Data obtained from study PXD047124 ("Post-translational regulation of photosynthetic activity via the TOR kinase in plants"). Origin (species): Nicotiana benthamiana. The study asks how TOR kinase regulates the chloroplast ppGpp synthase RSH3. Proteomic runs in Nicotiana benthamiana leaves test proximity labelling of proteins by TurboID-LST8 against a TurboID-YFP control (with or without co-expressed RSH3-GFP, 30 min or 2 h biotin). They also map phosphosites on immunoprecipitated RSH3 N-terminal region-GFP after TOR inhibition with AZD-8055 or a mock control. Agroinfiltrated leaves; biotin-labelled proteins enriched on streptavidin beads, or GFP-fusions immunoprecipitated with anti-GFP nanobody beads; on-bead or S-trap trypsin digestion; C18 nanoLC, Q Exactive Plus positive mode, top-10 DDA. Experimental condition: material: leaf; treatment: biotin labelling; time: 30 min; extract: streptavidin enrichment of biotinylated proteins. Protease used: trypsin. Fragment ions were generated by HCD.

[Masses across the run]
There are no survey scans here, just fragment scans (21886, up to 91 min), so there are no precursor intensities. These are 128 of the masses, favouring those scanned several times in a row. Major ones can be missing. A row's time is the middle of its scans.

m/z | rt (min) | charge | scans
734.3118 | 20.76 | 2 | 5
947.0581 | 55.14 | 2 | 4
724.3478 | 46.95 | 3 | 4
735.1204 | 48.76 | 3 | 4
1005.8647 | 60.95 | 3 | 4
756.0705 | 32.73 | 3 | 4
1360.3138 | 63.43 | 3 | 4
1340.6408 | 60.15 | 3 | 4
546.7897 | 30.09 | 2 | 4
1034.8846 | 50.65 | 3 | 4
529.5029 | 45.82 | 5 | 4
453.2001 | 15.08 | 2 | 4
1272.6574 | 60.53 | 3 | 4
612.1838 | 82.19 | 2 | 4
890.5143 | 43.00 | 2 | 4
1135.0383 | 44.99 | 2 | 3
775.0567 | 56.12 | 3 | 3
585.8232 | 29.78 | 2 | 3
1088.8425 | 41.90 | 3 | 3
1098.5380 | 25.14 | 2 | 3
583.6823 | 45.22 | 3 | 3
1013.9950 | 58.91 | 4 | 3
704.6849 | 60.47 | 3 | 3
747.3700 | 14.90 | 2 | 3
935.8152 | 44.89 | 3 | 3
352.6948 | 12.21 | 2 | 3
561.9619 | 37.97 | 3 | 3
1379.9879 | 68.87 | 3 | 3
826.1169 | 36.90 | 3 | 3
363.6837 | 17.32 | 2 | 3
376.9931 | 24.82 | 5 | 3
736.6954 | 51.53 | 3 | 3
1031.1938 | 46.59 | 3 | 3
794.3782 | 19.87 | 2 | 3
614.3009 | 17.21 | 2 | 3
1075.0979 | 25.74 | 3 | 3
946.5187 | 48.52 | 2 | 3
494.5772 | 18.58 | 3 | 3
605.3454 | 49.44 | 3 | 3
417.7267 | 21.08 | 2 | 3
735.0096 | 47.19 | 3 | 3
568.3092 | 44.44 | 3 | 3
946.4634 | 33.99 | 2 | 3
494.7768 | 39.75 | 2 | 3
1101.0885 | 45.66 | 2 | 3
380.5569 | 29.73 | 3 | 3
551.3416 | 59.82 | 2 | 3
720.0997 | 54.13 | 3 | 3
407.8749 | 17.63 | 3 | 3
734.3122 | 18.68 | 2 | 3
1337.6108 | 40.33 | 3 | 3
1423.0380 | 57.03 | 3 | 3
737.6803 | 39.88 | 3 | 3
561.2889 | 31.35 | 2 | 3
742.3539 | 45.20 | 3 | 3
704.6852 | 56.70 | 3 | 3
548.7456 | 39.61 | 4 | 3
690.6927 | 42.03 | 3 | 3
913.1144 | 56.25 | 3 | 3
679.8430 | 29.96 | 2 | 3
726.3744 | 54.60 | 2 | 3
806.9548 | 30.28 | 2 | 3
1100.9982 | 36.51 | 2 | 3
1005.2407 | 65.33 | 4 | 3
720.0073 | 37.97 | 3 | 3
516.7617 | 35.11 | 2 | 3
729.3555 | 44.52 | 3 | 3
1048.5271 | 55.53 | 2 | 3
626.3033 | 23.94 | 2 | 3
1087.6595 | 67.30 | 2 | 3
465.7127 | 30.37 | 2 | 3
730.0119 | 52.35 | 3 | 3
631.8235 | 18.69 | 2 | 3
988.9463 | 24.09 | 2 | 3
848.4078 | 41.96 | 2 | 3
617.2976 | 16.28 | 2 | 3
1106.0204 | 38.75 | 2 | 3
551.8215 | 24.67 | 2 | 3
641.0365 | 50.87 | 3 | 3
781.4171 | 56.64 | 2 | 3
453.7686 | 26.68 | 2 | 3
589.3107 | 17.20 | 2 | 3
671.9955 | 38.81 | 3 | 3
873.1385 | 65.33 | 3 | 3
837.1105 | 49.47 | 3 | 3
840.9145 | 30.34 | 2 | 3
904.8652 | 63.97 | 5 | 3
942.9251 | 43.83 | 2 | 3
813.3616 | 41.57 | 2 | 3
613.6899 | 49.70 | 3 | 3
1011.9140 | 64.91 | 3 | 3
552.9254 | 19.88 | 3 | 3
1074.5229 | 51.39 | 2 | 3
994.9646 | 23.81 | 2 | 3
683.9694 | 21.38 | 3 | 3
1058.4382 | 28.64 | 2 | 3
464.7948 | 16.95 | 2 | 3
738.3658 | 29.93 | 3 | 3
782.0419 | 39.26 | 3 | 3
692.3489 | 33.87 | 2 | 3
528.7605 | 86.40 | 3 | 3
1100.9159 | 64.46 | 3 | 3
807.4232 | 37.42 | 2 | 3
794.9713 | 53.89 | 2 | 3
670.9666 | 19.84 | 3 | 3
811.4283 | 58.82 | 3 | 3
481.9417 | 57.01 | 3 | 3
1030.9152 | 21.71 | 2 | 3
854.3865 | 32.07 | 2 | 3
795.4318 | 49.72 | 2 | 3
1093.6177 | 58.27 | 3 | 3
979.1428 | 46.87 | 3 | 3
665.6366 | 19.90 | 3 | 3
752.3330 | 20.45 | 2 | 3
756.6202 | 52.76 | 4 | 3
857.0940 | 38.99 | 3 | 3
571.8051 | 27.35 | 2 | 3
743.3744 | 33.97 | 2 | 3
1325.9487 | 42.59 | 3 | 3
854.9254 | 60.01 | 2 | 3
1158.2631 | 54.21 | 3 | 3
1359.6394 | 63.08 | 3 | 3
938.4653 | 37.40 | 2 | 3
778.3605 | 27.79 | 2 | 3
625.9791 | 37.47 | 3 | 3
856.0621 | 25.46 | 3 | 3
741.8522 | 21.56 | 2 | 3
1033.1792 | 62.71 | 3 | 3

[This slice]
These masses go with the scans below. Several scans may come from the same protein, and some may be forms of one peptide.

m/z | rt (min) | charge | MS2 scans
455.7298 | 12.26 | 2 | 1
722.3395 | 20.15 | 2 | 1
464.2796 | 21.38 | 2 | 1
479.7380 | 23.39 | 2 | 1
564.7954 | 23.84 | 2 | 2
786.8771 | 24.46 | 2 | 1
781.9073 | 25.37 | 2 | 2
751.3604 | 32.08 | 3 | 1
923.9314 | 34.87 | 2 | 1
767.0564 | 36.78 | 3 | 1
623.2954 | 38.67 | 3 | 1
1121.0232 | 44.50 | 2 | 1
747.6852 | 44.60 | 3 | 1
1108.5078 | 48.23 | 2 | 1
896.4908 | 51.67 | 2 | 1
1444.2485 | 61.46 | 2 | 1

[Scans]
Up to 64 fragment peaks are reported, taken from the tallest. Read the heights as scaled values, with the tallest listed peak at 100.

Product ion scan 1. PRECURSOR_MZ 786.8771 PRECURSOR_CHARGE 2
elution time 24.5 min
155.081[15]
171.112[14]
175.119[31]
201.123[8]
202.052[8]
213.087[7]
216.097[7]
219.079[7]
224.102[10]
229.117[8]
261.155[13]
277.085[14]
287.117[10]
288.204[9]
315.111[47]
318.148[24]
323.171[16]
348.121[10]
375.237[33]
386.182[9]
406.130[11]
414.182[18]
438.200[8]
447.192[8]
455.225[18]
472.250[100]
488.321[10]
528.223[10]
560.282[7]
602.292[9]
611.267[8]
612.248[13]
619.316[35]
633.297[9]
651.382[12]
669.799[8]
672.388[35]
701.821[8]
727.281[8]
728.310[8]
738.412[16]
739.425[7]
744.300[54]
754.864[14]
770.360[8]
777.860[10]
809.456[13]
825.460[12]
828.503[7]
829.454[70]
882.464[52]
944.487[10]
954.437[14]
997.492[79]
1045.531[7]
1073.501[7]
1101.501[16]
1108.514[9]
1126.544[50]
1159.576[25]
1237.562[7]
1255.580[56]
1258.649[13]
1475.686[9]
Fragment annotation:
155.081	b2
213.087	int DP
216.097	int NT
261.155	y2
287.117	a3
315.111	b3
386.182	a4
414.182	b4
455.225	y4-17
472.250	y4
528.223	b5
602.292	y5-17
611.267	b6-18
612.248	b6-17
619.316	y5
727.281	b7-17
744.300	b7
777.860	prec-18(2+)
829.454	y7
944.487	y8
954.437	b9
1045.531	y9
1073.501	a10
1101.501	b10
1159.576	y10
1258.649	y11
1475.686	y13
Peptide: PGC(cam)VNTDPIFPNNK
Posterior probability: 0.99
Other possibilities: -
From: Chlorophyll a-b binding protein, chloroplastic (LOC104223932, A0A1U7W986, Nicotiana sylvestris)

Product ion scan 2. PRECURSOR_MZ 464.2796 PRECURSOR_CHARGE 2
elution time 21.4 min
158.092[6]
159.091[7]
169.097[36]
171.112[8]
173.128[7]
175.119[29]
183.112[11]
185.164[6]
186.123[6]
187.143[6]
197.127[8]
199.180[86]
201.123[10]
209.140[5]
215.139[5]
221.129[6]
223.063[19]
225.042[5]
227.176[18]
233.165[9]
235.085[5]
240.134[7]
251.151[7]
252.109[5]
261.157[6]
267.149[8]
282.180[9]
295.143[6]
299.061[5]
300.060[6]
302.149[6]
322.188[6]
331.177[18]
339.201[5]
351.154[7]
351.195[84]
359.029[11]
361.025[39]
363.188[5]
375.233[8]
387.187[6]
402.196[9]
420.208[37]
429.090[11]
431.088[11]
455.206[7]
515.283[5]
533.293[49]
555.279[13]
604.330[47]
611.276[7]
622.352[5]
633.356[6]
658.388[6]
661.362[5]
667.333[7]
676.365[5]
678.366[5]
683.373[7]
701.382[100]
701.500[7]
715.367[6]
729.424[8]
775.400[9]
Fragment annotation:
169.097	int PA
171.112	int IG
199.180	a2
227.176	b2
267.149	y5(2+)
282.180	int LPA
339.201	int PAIG
351.195	y7(2+)
363.188	y3
387.187	int IGTD
402.196	y4-18
420.208	y4
515.283	y5-18
533.293	y5
555.279	int PAIGTD
604.330	y6
683.373	y7-18
701.382	y7
Peptide: LLPAIGTDK
Posterior probability: 0.99
Other possibilities: -
From: Methyltransferase (LOC104241283, A0A1U7Y5K5, Nicotiana sylvestris)

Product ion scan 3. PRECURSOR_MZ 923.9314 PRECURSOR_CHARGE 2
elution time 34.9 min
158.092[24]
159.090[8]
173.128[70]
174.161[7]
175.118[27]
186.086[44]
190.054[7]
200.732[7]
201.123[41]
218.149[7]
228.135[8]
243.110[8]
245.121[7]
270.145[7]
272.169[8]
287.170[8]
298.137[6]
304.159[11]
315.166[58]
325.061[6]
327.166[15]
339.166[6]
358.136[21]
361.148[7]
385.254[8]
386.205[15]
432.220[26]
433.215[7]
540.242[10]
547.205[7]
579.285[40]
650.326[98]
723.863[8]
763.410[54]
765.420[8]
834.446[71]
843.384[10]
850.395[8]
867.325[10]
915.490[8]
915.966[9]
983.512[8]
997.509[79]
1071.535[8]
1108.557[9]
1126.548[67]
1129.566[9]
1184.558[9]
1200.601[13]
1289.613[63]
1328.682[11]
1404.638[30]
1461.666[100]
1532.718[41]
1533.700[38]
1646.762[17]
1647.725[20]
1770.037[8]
Fragment annotation:
158.092	y1-17
173.128	a2
175.118	y1
186.086	int NA
201.123	b2
228.135	int IN
243.110	int NAG
287.170	a3
298.137	b3-17
304.159	y2
315.166	b3
358.136	int NAGD
386.205	b4
432.220	y3
540.242	b6-18
579.285	y4
650.326	y5
763.410	y6
834.446	y7
997.509	y8
1126.548	y9
1289.613	y10
1404.638	y11
1461.666	y12
1532.718	y13
1646.762	y14
Peptide: SINAGDYEYAIAFQER
Posterior probability: 0.99
Other possibilities: -
From: Geranylgeranyl diphosphate reductase, chloroplastic (CHLP, Q9ZS34, Nicotiana tabacum)

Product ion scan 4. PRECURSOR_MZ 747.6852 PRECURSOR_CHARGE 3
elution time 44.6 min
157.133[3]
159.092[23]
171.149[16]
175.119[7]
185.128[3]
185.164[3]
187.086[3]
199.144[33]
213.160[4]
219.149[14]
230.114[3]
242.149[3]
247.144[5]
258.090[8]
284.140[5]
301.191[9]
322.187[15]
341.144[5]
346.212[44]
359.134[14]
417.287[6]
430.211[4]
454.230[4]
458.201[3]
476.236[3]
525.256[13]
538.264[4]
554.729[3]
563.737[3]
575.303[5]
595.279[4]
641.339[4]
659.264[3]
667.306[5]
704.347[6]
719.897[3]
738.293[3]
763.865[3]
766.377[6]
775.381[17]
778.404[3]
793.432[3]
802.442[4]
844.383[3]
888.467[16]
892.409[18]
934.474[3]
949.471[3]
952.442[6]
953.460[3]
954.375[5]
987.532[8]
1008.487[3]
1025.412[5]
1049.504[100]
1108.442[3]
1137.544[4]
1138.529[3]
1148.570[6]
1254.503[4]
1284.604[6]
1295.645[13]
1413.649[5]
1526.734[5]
Fragment annotation:
199.144	a2
476.236	y4
575.303	y5
704.347	y6
738.293	b6
775.381	y7
888.467	y8
954.375	b8
987.532	y9
1025.412	b9
1108.442	b10-18
1254.503	b11
Peptide: LP(ox)M(ox)FGC(cam)TDATQVLAEVEEAK
Posterior probability: 0.35
Other possibilities: another sequence or form, probability 0.65
From: Ribulose bisphosphate carboxylase small subunit, chloroplastic 1 (RBCS1, P69250, Nicotiana sylvestris) (or a close relative), if the peptide is right

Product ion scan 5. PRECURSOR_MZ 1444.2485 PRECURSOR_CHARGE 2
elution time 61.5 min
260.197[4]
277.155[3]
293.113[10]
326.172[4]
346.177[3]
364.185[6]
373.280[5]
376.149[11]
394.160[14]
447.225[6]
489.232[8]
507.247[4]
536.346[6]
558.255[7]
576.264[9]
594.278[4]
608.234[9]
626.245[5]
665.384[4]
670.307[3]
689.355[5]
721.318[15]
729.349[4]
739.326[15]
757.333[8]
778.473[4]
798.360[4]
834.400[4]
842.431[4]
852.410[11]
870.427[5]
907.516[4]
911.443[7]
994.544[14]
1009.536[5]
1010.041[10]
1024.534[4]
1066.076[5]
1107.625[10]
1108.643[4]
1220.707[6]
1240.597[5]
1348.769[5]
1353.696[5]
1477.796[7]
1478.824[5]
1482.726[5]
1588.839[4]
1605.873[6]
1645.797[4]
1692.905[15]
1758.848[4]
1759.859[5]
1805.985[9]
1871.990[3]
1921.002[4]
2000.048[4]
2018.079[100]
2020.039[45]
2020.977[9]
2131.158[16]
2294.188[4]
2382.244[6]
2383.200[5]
Fragment annotation:
260.197	y2
277.155	int YL
293.113	b2
326.172	int LPD
346.177	int LSY-18
364.185	int LSY
373.280	y3
376.149	b3-18
394.160	b3
489.232	b4-18
507.247	b4
536.346	y4
576.264	b5-18
594.278	b5
665.384	y5
670.307	int PDLSQE
729.349	a6
739.326	b6-18
757.333	b6
842.431	a7
852.410	b7-18
870.427	b7
907.516	y7
994.544	y8
1009.536	y17(2+)
1010.041	y17(2+) isotope
1066.076	y18(2+)
1107.625	y9
1220.707	y10
1348.769	y11
1353.696	y23-18(2+)
1477.796	y12
1588.839	y13-17
1605.873	y13
1692.905	y14
1805.985	y15
1921.002	y16
2000.048	y17-18
2018.079	y17
2131.158	y18
2294.188	y19
Peptide: YETLSYLPDLSQEQLLSE(me)VEYLLK
Posterior probability: 0.40
Other possibilities: YETLSYLPDLSQEQLLSEVE(me)YLLK, probability 0.35; another sequence or form, probability 0.25
The fragments leave the site open.
From: Ribulose bisphosphate carboxylase small subunit, chloroplastic 1 (RBCS1, P69250, Nicotiana sylvestris), if the peptide is right

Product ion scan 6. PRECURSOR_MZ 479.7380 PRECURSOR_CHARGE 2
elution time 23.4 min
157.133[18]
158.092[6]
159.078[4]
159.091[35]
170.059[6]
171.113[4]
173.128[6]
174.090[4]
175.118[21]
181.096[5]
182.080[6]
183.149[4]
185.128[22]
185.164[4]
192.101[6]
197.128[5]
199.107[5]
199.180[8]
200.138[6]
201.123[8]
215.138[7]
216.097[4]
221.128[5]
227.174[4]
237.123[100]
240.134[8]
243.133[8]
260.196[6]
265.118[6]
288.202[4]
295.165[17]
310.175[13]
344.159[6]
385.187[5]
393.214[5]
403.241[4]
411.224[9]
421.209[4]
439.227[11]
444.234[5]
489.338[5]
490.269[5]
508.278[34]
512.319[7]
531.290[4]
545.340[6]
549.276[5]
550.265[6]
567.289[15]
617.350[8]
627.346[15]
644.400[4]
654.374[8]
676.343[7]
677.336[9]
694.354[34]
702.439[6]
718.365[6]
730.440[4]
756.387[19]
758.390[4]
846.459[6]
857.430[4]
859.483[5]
Fragment annotation:
159.091	Imm-W
171.113	int PT-28
181.096	int PT-18
199.107	int PT
237.123	a2
265.118	b2
310.175	y2
385.187	int WPT
393.214	y3-18
411.224	y3
490.269	y4-18
508.278	y4
676.343	y5-18
677.336	y5-17
694.354	y5
Peptide: TYWPTYK
Posterior probability: 0.99
Other possibilities: -
From: Geranylgeranyl diphosphate reductase, chloroplastic (CHLP, Q9ZS34, Nicotiana tabacum)

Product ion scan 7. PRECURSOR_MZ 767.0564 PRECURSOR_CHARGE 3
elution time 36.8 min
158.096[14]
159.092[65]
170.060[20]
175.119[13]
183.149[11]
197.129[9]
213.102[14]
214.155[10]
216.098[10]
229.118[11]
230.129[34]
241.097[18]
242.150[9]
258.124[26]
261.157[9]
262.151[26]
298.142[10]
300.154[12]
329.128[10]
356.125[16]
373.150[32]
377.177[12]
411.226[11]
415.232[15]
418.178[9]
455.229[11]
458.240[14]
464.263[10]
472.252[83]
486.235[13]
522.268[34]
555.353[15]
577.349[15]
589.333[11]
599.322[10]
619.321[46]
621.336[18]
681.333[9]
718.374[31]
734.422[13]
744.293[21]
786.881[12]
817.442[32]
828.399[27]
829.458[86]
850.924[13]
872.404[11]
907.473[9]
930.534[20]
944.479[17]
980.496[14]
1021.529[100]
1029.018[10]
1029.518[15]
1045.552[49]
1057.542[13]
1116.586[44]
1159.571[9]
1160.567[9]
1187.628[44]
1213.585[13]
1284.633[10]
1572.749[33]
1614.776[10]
Against scan 1, this peptide measures about 726.41 Da heavier. Shared peaks include scan 1's y2, y4, y5, y7, y8, y9 and y10.
Fragment annotation:
159.092	Imm-W
216.098	int NT
229.118	int DI
230.129	a2
258.124	b2
261.157	y2
300.154	int ADI
373.150	b3
415.232	y7(2+)
455.229	y4-17
458.240	a4
472.252	y4
486.235	b4
599.322	b5
619.321	y5
786.881	y14(2+)
829.458	y7
850.924	y15(2+)
907.473	y16(2+)
944.479	y8
1021.529	y18(2+)
1045.552	y9
1159.571	y10
1160.567	y10 isotope
1572.749	y14
Peptide: WADIIKPGC(cam)VNTDPIFPNNK
Posterior probability: 0.99
Other possibilities: -
From: Chlorophyll a-b binding protein, chloroplastic (LOC104223932, A0A1U7W986, Nicotiana sylvestris)

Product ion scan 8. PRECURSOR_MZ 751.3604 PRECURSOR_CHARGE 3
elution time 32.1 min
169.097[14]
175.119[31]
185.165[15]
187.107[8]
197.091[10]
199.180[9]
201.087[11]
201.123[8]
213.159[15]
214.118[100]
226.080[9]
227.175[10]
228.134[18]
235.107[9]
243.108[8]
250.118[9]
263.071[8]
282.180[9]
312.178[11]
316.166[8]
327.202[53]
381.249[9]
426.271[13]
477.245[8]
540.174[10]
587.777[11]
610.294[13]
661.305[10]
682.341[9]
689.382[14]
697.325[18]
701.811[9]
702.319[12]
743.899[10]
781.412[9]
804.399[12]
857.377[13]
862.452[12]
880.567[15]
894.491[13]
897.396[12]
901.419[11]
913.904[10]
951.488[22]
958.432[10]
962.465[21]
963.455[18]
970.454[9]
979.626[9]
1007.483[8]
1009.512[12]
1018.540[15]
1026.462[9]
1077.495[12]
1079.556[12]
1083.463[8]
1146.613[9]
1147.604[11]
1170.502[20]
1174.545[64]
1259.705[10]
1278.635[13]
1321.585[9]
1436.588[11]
Fragment annotation:
175.119	y1
185.165	int IV-28
197.091	b2-17
213.159	int IV
214.118	b2
228.134	int NI
263.071	int DM(ox)
312.178	y2
327.202	b3
426.271	b4
540.174	int NYDM(ox)
587.777	y10(2+)
804.399	y6
913.904	y15(2+)
962.465	y8
1077.495	y9
1174.545	y10
1321.585	y11
Peptide: VNIVINYDM(ox)PDSADTYLHR
Posterior probability: 0.99
Other possibilities: -
From: RNA helicase (LOC104231980, A0A1U7WXP2, Nicotiana sylvestris)

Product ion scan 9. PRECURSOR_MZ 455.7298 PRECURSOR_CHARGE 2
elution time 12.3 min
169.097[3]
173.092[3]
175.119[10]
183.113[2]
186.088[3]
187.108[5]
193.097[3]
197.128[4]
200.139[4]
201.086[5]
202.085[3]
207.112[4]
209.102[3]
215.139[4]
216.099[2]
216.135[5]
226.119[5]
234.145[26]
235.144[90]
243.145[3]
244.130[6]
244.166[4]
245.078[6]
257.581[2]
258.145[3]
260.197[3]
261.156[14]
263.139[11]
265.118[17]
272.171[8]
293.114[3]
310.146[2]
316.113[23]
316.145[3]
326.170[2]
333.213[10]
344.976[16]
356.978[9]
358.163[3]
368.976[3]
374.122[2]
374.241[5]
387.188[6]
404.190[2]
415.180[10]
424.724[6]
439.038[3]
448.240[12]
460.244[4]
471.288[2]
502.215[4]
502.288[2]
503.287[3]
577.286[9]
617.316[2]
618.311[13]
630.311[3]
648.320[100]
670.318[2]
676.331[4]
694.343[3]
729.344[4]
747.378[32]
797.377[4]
Fragment annotation:
169.097	int VS-18
173.092	int AE-28
187.108	int VS
201.086	int AE
216.135	y2-18
234.145	y2
235.144	a2
245.078	int ED
263.139	b2
316.113	int AED
333.213	y3
415.180	int VAED
448.240	y4
577.286	y5
630.311	y6-18
648.320	y6
Peptide: YVAEDVSK
Posterior probability: 0.99
Other possibilities: -
From: Methyltransferase (LOC104241283, A0A1U7Y5K5, Nicotiana sylvestris)

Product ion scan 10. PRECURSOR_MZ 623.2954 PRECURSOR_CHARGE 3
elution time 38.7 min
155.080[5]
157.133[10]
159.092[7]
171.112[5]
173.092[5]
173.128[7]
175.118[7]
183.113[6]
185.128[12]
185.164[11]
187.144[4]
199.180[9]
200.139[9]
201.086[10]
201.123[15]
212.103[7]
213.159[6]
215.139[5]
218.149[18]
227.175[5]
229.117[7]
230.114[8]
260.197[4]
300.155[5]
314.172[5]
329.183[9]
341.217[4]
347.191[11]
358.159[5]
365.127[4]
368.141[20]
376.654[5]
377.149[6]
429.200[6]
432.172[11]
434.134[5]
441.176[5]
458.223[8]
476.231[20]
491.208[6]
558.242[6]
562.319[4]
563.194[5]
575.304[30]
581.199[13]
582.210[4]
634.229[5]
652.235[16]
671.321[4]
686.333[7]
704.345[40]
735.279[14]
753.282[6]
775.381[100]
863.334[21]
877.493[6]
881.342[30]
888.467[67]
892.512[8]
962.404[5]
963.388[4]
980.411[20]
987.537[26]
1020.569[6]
Fragment annotation:
155.080	int AT-18
157.133	int LA-28
173.092	int AT
185.128	int LA
185.164	int VL-28
200.139	y2-18
201.086	int AE
201.123	y2-17
212.103	int TQ-18
213.159	int VL
218.149	y2
229.117	int EV
230.114	int TQ
300.155	int AEV
314.172	int LAE
329.183	y3-18
341.217	int QVL
347.191	y3
358.159	int EVE
365.127	b3
434.134	int GC(cam)TD
458.223	y4-18
476.231	y4
563.194	b5-18
575.304	y5
581.199	b5
634.229	b6-18
652.235	b6
686.333	y6-18
704.345	y6
735.279	b7-18
753.282	b7
775.381	y7
863.334	b8-18
881.342	b8
888.467	y8
962.404	b9-18
963.388	b9-17
980.411	b9
987.537	y9
Peptide: FGC(cam)TDATQVLAEVEEAK
Posterior probability: 0.99
Other possibilities: -
From: Ribulose bisphosphate carboxylase small subunit, chloroplastic 1 (RBCS1, P69250, Nicotiana sylvestris) (or a close relative)

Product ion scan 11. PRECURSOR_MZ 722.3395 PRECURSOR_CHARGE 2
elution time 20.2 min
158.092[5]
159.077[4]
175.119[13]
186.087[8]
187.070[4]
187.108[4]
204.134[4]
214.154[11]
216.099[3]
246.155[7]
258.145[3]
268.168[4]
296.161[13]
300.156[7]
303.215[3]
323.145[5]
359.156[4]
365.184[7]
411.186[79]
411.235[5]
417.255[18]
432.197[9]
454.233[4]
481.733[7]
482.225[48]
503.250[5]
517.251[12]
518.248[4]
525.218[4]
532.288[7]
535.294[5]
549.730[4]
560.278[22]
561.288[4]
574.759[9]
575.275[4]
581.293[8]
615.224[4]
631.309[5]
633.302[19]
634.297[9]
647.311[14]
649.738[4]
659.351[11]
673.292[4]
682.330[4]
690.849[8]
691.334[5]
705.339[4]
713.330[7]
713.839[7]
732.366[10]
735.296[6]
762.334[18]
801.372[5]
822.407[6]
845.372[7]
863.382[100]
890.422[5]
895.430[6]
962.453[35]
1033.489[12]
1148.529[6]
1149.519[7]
Fragment annotation:
159.077	int DA-28
187.070	int DA
268.168	a3
296.161	b3
300.156	int ALD
303.215	y2
411.186	b4
417.255	y3
432.197	y7(2+)
454.233	a5
481.733	y8(2+)
482.225	b5
517.251	y9(2+)
532.288	y4
574.759	y10(2+)
581.293	b6
631.309	y11(2+)
647.311	y5
682.330	b7
713.330	prec-18(2+)
713.839	prec-17(2+)
762.334	y6
845.372	y7-18
863.382	y7
962.453	y8
1033.489	y9
1148.529	y10
Peptide: (pyro)-QALDAVTDDDNRK
Posterior probability: 0.99
Other possibilities: -
From: Valine--tRNA ligase, mitochondrial 1 isoform X1 (LOC107793466, A0AC58SPN9, Nicotiana tabacum)

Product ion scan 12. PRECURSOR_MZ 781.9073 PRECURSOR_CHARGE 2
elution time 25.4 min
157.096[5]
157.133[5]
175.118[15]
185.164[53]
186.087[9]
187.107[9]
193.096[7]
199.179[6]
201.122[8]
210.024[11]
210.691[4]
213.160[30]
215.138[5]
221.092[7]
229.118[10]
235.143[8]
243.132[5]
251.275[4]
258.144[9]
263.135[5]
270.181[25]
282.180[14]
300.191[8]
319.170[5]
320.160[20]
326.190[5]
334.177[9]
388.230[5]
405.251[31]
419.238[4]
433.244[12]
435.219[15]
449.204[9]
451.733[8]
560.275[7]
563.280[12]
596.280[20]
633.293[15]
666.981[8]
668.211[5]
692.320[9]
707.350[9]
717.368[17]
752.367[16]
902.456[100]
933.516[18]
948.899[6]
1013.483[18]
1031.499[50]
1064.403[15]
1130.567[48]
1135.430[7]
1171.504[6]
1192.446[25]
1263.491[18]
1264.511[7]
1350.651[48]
Fragment annotation:
185.164	a2
186.087	int QG
193.096	int GY-28
201.122	int VE-28
213.160	b2
215.138	int LE-28
221.092	int GY
229.118	int VE
243.132	int LE
270.181	b3
320.160	int GYV
334.177	int IGY
405.251	a4
433.244	b4
435.219	y5
449.204	int GYVE
451.733	y9(2+)
563.280	y6
692.320	y7
902.456	y9
1013.483	y10-18
1031.499	y10
1130.567	y11
1350.651	y13
Peptide: VIGYVEPLEQGSGSK
Posterior probability: 0.99
Other possibilities: -
From: Elongation factor G, mitochondrial (LOC107810234, A0A1S4BNL3, Nicotiana tabacum)

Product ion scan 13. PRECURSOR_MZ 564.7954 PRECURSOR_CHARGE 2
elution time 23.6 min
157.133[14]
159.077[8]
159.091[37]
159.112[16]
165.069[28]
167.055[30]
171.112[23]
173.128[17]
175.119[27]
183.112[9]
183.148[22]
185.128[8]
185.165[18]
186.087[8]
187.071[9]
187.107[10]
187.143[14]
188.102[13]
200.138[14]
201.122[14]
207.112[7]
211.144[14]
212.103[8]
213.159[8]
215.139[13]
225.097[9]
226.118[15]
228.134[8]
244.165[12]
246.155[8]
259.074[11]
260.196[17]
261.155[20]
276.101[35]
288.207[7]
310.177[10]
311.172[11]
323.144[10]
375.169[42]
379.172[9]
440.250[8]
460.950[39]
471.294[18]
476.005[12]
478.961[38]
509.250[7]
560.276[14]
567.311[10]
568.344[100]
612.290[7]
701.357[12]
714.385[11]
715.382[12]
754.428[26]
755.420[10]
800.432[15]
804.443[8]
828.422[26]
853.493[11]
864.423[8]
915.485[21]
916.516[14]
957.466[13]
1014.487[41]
Fragment annotation:
159.091	Imm-W
212.103	b2-64
259.074	b2-17
261.155	y2
276.101	b2
311.172	b3-64
375.169	b3
471.294	y4
568.344	y5
754.428	y6
804.443	b7-64
853.493	y7
Peptide: M(ox)QVWPPINK
Posterior probability: 0.99
Other possibilities: -
From: Ribulose bisphosphate carboxylase small subunit, chloroplastic 1 (RBCS1, P69250, Nicotiana sylvestris) (or a close relative)

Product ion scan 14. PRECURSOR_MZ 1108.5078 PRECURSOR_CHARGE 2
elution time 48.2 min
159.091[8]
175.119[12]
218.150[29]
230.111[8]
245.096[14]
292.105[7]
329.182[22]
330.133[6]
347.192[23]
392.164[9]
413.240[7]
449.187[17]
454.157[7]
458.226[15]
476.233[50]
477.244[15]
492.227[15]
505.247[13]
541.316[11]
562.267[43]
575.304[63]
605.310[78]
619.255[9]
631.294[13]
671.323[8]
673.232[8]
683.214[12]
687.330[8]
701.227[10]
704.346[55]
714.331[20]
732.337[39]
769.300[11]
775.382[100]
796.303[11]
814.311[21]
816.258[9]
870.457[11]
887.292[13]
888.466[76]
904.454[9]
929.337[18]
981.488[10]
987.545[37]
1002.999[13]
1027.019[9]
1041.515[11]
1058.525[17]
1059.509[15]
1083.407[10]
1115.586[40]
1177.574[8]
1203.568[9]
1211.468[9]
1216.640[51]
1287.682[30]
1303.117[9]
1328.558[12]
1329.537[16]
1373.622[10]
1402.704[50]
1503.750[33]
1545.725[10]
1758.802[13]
Against scan 10, the neutral mass is about 348.14 Da heavier. Recurring here: that scan's y2, y3, y4, y5, y6, y7 and y8. Moved by the same mass: scan 10's b5 to 929.337 (b8 here), b9 to 1328.558 (b12 here).
Fragment annotation:
218.150	y2
230.111	int TQ
245.096	int PM(ox)
329.182	y3-18
347.192	y3
392.164	int PM(ox)F
413.240	int VLAE
449.187	int PM(ox)FG
458.226	y4-18
476.233	y4
505.247	b4
562.267	b5
575.304	y5
701.227	int PM(ox)FGC(triox)T
704.346	y6
775.382	y7
796.303	b7-18
814.311	b7
870.457	y8-18
888.466	y8
929.337	b8
1083.407	b10-18
1115.586	y10
1211.468	b11-18
1216.640	y11
1287.682	y12
1328.558	b12
1402.704	y13
1503.750	y14
Peptide: LPM(ox)FGC(triox)TDATQVLAEVEEAK
Posterior probability: 0.85
Other possibilities: another sequence or form, probability 0.15
From: Ribulose bisphosphate carboxylase small subunit, chloroplastic 1 (RBCS1, P69250, Nicotiana sylvestris) (or a close relative)

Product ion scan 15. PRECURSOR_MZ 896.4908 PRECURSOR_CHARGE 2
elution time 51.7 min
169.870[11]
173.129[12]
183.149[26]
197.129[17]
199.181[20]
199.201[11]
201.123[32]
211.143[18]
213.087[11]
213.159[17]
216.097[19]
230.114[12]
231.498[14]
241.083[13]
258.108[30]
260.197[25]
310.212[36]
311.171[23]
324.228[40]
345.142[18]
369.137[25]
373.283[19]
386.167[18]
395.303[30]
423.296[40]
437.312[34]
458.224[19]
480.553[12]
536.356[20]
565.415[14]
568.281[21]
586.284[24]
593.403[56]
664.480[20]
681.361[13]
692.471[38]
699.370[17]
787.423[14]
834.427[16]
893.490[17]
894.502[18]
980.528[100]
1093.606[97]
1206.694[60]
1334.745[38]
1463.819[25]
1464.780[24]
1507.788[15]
Fragment annotation:
173.129	a2
201.123	b2
216.097	int SQ
230.114	int QE-28
258.108	int QE
260.197	y2
311.171	b3-18
345.142	int SQE
373.283	y3
386.167	int QEQ
458.224	b4
568.281	b5-18
586.284	b5
681.361	b6-18
699.370	b6
787.423	y13-18(2+)
893.490	y7
980.528	y8
1093.606	y9
1206.694	y10
1334.745	y11
1463.819	y12
Peptide: LSQEQLLSEVEYLLK
Posterior probability: 0.99
Other possibilities: -
From: Ribulose bisphosphate carboxylase small subunit, chloroplastic 1 (RBCS1, P69250, Nicotiana sylvestris)

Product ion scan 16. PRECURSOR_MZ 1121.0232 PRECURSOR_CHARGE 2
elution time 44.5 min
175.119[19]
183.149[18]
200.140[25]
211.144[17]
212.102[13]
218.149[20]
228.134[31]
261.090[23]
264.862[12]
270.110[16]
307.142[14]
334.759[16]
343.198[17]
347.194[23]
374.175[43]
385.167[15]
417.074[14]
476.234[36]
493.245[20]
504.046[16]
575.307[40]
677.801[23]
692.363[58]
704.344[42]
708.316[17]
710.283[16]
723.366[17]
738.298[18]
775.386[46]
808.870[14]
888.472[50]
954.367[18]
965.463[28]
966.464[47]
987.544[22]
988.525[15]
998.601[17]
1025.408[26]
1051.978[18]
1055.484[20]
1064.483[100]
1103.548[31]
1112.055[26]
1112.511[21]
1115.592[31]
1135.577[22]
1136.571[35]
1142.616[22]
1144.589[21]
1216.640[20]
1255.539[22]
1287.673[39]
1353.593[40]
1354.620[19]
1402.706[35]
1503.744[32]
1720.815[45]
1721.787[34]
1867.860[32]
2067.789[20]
Compared with scan 10, the neutral mass is about 373.17 Da heavier. Recurring here: that scan's y2, y3, y4, y5, y6, y7, y8 and y9. Moved by the same mass: scan 10's b3 to 738.298 (b6 here), b5 to 954.367 (b8 here), b6 to 1025.408 (b9 here), b9 to 1353.593 (b12 here).
Fragment annotation:
183.149	a2
200.140	y2-18
211.144	b2
218.149	y2
228.134	int QV
261.090	int PM(diox)
347.194	y3
374.175	b3
476.234	y4
575.307	y5
704.344	y6
738.298	b6
775.386	y7
888.472	y8
954.367	b8
987.544	y9
1025.408	b9
1055.484	y19-18(2+)
1064.483	y19(2+)
1112.511	prec-17(2+)
1115.592	y10
1216.640	y11
1287.673	y12
1353.593	b12
1402.706	y13
1503.744	y14
1720.815	y16
1867.860	y17
Peptide: LPM(diox)FGC(cam)TDATQVLAEVEEAK
Posterior probability: 0.90
Other possibilities: -
From: Ribulose bisphosphate carboxylase small subunit, chloroplastic 1 (RBCS1, P69250, Nicotiana sylvestris) (or a close relative)

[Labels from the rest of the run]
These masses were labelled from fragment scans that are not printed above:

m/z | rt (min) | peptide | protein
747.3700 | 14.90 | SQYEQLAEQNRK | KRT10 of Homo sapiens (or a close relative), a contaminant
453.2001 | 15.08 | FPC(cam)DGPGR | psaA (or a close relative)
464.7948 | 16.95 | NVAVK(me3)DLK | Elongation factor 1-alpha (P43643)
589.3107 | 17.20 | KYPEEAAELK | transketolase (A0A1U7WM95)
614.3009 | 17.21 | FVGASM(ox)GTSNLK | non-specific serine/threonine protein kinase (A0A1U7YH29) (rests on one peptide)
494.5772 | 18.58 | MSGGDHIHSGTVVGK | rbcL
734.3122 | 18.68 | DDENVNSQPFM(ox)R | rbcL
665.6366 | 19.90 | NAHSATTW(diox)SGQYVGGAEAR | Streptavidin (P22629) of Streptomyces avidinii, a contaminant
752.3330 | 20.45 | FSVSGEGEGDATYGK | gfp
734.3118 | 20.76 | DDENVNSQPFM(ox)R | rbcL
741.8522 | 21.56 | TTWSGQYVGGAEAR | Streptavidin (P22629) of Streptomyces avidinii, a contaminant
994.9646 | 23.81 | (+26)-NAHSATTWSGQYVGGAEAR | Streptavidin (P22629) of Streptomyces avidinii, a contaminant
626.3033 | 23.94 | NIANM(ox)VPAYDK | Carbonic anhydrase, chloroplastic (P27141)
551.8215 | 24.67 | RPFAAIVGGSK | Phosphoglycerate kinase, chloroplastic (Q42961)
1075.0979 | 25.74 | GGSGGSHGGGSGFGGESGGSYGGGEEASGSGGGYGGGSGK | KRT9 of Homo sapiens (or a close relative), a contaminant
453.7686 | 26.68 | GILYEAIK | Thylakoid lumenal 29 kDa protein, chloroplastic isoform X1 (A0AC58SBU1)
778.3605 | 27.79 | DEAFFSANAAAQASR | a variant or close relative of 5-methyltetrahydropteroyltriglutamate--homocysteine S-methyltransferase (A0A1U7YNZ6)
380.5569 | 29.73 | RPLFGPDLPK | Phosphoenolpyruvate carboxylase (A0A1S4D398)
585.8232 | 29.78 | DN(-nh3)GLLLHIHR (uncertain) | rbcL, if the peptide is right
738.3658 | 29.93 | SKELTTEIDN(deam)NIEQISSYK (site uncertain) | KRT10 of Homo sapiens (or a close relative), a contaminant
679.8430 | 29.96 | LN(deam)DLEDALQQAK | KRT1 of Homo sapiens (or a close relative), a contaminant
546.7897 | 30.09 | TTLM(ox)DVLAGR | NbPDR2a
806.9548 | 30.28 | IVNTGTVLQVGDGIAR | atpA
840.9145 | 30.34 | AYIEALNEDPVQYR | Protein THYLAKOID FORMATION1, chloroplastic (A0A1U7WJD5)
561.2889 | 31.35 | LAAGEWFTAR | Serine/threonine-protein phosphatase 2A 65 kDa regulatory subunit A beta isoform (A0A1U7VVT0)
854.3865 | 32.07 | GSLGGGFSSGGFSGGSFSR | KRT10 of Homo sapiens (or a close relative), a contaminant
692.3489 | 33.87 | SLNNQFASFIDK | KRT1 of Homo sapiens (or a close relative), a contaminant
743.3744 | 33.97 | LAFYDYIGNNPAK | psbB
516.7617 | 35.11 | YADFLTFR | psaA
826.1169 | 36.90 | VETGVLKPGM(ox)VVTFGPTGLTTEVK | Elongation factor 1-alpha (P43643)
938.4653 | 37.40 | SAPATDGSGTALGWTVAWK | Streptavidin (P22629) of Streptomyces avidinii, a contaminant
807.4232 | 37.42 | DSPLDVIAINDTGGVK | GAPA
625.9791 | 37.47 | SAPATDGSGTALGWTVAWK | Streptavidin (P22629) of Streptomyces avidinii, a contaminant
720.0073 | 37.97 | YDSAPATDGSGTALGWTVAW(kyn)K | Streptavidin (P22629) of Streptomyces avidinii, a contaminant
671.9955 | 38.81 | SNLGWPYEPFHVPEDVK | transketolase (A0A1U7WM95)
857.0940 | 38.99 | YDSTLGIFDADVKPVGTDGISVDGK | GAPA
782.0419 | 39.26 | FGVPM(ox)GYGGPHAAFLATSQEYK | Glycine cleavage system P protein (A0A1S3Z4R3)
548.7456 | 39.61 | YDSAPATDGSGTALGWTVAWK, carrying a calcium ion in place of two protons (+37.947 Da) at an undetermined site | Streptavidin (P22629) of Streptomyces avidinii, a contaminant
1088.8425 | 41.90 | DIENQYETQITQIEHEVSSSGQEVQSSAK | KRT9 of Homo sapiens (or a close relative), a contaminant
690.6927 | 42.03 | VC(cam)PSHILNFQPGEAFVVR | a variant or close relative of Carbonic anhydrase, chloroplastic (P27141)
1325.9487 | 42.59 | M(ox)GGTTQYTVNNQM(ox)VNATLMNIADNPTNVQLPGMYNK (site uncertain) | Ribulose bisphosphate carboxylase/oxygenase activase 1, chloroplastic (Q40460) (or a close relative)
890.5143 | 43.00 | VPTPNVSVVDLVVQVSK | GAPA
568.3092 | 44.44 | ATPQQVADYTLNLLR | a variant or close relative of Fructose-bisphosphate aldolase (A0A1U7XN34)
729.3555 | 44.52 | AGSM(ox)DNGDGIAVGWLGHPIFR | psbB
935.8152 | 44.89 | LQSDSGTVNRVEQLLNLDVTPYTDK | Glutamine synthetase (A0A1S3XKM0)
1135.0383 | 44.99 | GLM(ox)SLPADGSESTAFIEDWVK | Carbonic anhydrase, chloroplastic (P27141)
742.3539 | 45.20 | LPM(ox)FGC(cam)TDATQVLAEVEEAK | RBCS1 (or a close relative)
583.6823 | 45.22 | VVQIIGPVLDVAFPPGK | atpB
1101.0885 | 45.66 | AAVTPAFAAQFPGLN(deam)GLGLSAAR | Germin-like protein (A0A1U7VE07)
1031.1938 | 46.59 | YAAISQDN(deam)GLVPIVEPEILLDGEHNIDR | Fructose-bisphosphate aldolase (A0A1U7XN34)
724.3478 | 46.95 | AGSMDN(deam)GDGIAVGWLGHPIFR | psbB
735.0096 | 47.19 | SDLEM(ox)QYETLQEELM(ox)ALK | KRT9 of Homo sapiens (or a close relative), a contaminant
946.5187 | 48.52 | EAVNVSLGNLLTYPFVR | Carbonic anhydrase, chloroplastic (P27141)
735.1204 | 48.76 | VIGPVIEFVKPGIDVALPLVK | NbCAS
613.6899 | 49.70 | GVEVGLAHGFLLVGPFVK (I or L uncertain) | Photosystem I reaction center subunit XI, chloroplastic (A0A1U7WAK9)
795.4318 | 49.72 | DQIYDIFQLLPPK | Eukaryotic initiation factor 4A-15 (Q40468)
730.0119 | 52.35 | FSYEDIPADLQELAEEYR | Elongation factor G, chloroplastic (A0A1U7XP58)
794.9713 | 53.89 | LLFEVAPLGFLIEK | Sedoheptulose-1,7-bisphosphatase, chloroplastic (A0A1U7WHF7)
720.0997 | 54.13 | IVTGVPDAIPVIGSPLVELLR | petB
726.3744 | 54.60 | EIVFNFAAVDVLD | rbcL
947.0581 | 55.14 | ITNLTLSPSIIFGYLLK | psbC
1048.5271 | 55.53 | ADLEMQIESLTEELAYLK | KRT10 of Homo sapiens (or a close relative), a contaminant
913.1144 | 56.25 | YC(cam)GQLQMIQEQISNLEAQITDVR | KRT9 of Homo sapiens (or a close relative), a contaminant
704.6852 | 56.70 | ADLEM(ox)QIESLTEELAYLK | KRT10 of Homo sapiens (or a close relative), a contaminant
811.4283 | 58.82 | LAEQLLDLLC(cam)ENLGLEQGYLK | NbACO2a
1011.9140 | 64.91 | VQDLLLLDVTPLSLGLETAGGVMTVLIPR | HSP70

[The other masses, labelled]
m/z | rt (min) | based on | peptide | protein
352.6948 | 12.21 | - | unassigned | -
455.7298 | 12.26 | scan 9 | YVAEDVSK | Methyltransferase (A0A1U7Y5K5)
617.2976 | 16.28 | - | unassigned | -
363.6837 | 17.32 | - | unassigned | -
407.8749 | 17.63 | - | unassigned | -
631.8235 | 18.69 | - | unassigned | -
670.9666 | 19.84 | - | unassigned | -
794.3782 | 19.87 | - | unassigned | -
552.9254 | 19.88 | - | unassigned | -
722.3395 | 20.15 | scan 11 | (pyro)-QALDAVTDDDNRK | Valine--tRNA ligase, mitochondrial 1 isoform X1 (A0AC58SPN9)
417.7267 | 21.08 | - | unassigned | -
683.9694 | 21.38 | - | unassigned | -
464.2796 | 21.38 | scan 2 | LLPAIGTDK | Methyltransferase (A0A1U7Y5K5)
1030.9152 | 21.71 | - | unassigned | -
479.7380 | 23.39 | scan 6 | TYWPTYK | CHLP
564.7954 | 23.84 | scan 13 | M(ox)QVWPPINK | RBCS1 (or a close relative)
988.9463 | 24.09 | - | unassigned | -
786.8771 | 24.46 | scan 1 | PGC(cam)VNTDPIFPNNK | Chlorophyll a-b binding protein, chloroplastic (A0A1U7W986)
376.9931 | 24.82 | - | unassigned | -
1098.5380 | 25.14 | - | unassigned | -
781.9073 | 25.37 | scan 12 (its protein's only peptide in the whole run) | VIGYVEPLEQGSGSK | Elongation factor G, mitochondrial (A0A1S4BNL3) (rests on one peptide)
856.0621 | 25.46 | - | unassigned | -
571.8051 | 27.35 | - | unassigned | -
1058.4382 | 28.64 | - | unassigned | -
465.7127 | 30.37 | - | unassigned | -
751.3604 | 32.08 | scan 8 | VNIVINYDM(ox)PDSADTYLHR | RNA helicase (A0A1U7WXP2)
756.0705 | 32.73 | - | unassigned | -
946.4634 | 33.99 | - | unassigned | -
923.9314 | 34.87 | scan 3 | SINAGDYEYAIAFQER | CHLP
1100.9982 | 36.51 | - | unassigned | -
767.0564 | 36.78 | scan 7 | WADIIKPGC(cam)VNTDPIFPNNK | Chlorophyll a-b binding protein, chloroplastic (A0A1U7W986)
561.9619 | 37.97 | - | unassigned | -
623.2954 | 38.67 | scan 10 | FGC(cam)TDATQVLAEVEEAK | RBCS1 (or a close relative)
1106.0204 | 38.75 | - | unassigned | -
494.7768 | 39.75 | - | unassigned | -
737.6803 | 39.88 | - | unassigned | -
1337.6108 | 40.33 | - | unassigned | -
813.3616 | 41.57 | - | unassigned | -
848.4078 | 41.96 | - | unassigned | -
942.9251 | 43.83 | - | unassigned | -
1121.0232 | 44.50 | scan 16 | LPM(diox)FGC(cam)TDATQVLAEVEEAK | RBCS1 (or a close relative)
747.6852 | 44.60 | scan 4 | LP(ox)M(ox)FGC(cam)TDATQVLAEVEEAK (only a guess) | RBCS1 (or a close relative), if the peptide is right
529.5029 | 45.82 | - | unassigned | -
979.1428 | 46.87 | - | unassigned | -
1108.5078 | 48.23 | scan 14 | LPM(ox)FGC(triox)TDATQVLAEVEEAK | RBCS1 (or a close relative)
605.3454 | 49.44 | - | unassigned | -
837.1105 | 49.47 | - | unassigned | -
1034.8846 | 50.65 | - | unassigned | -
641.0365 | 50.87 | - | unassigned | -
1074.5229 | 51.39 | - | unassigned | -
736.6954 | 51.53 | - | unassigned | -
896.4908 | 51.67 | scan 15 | LSQEQLLSEVEYLLK | RBCS1
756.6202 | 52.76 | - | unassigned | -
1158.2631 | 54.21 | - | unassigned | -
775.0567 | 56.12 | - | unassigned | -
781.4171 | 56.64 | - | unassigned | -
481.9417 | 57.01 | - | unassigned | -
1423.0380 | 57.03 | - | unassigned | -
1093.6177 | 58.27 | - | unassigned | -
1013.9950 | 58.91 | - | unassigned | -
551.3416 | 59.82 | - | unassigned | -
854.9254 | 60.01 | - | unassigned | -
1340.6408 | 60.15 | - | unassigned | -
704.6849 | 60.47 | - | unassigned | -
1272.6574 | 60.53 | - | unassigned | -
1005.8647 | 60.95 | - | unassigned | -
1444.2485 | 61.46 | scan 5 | YETLSYLPDLSQEQLLSE(me)VEYLLK (only a guess) | RBCS1, if the peptide is right
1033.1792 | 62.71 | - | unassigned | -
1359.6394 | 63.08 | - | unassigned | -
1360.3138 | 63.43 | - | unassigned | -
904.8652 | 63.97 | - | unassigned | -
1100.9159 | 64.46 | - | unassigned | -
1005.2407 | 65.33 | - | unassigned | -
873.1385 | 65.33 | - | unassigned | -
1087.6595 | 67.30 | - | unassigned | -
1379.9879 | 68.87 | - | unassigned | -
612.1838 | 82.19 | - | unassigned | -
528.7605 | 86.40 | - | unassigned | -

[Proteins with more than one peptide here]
- Scans 1 and 7: 2 peptides of Chlorophyll a-b binding protein, chloroplastic (LOC104223932, A0A1U7W986, Nicotiana sylvestris). These scans cover residues 169-188 of its 270 residues.
- Scans 2 and 9: 2 peptides of Methyltransferase (LOC104241283, A0A1U7Y5K5, Nicotiana sylvestris). These scans cover residues 45-52 and 440-448 of its 597 residues.
- Scans 3 and 6: 2 peptides of Geranylgeranyl diphosphate reductase, chloroplastic (CHLP, Q9ZS34, Nicotiana tabacum). These scans cover residues 218-233 and 383-389 of its 464 residues.
- Scans 10, 13, 14, 15 and 16: 4 peptides of Ribulose bisphosphate carboxylase small subunit, chloroplastic 1 (RBCS1, P69250, Nicotiana sylvestris). These scans cover residues 58-66, 78-92 and 129-148 of its 180 residues. 3 of the peptides could also come from a close relative. Scans 4 and 5 may belong here too.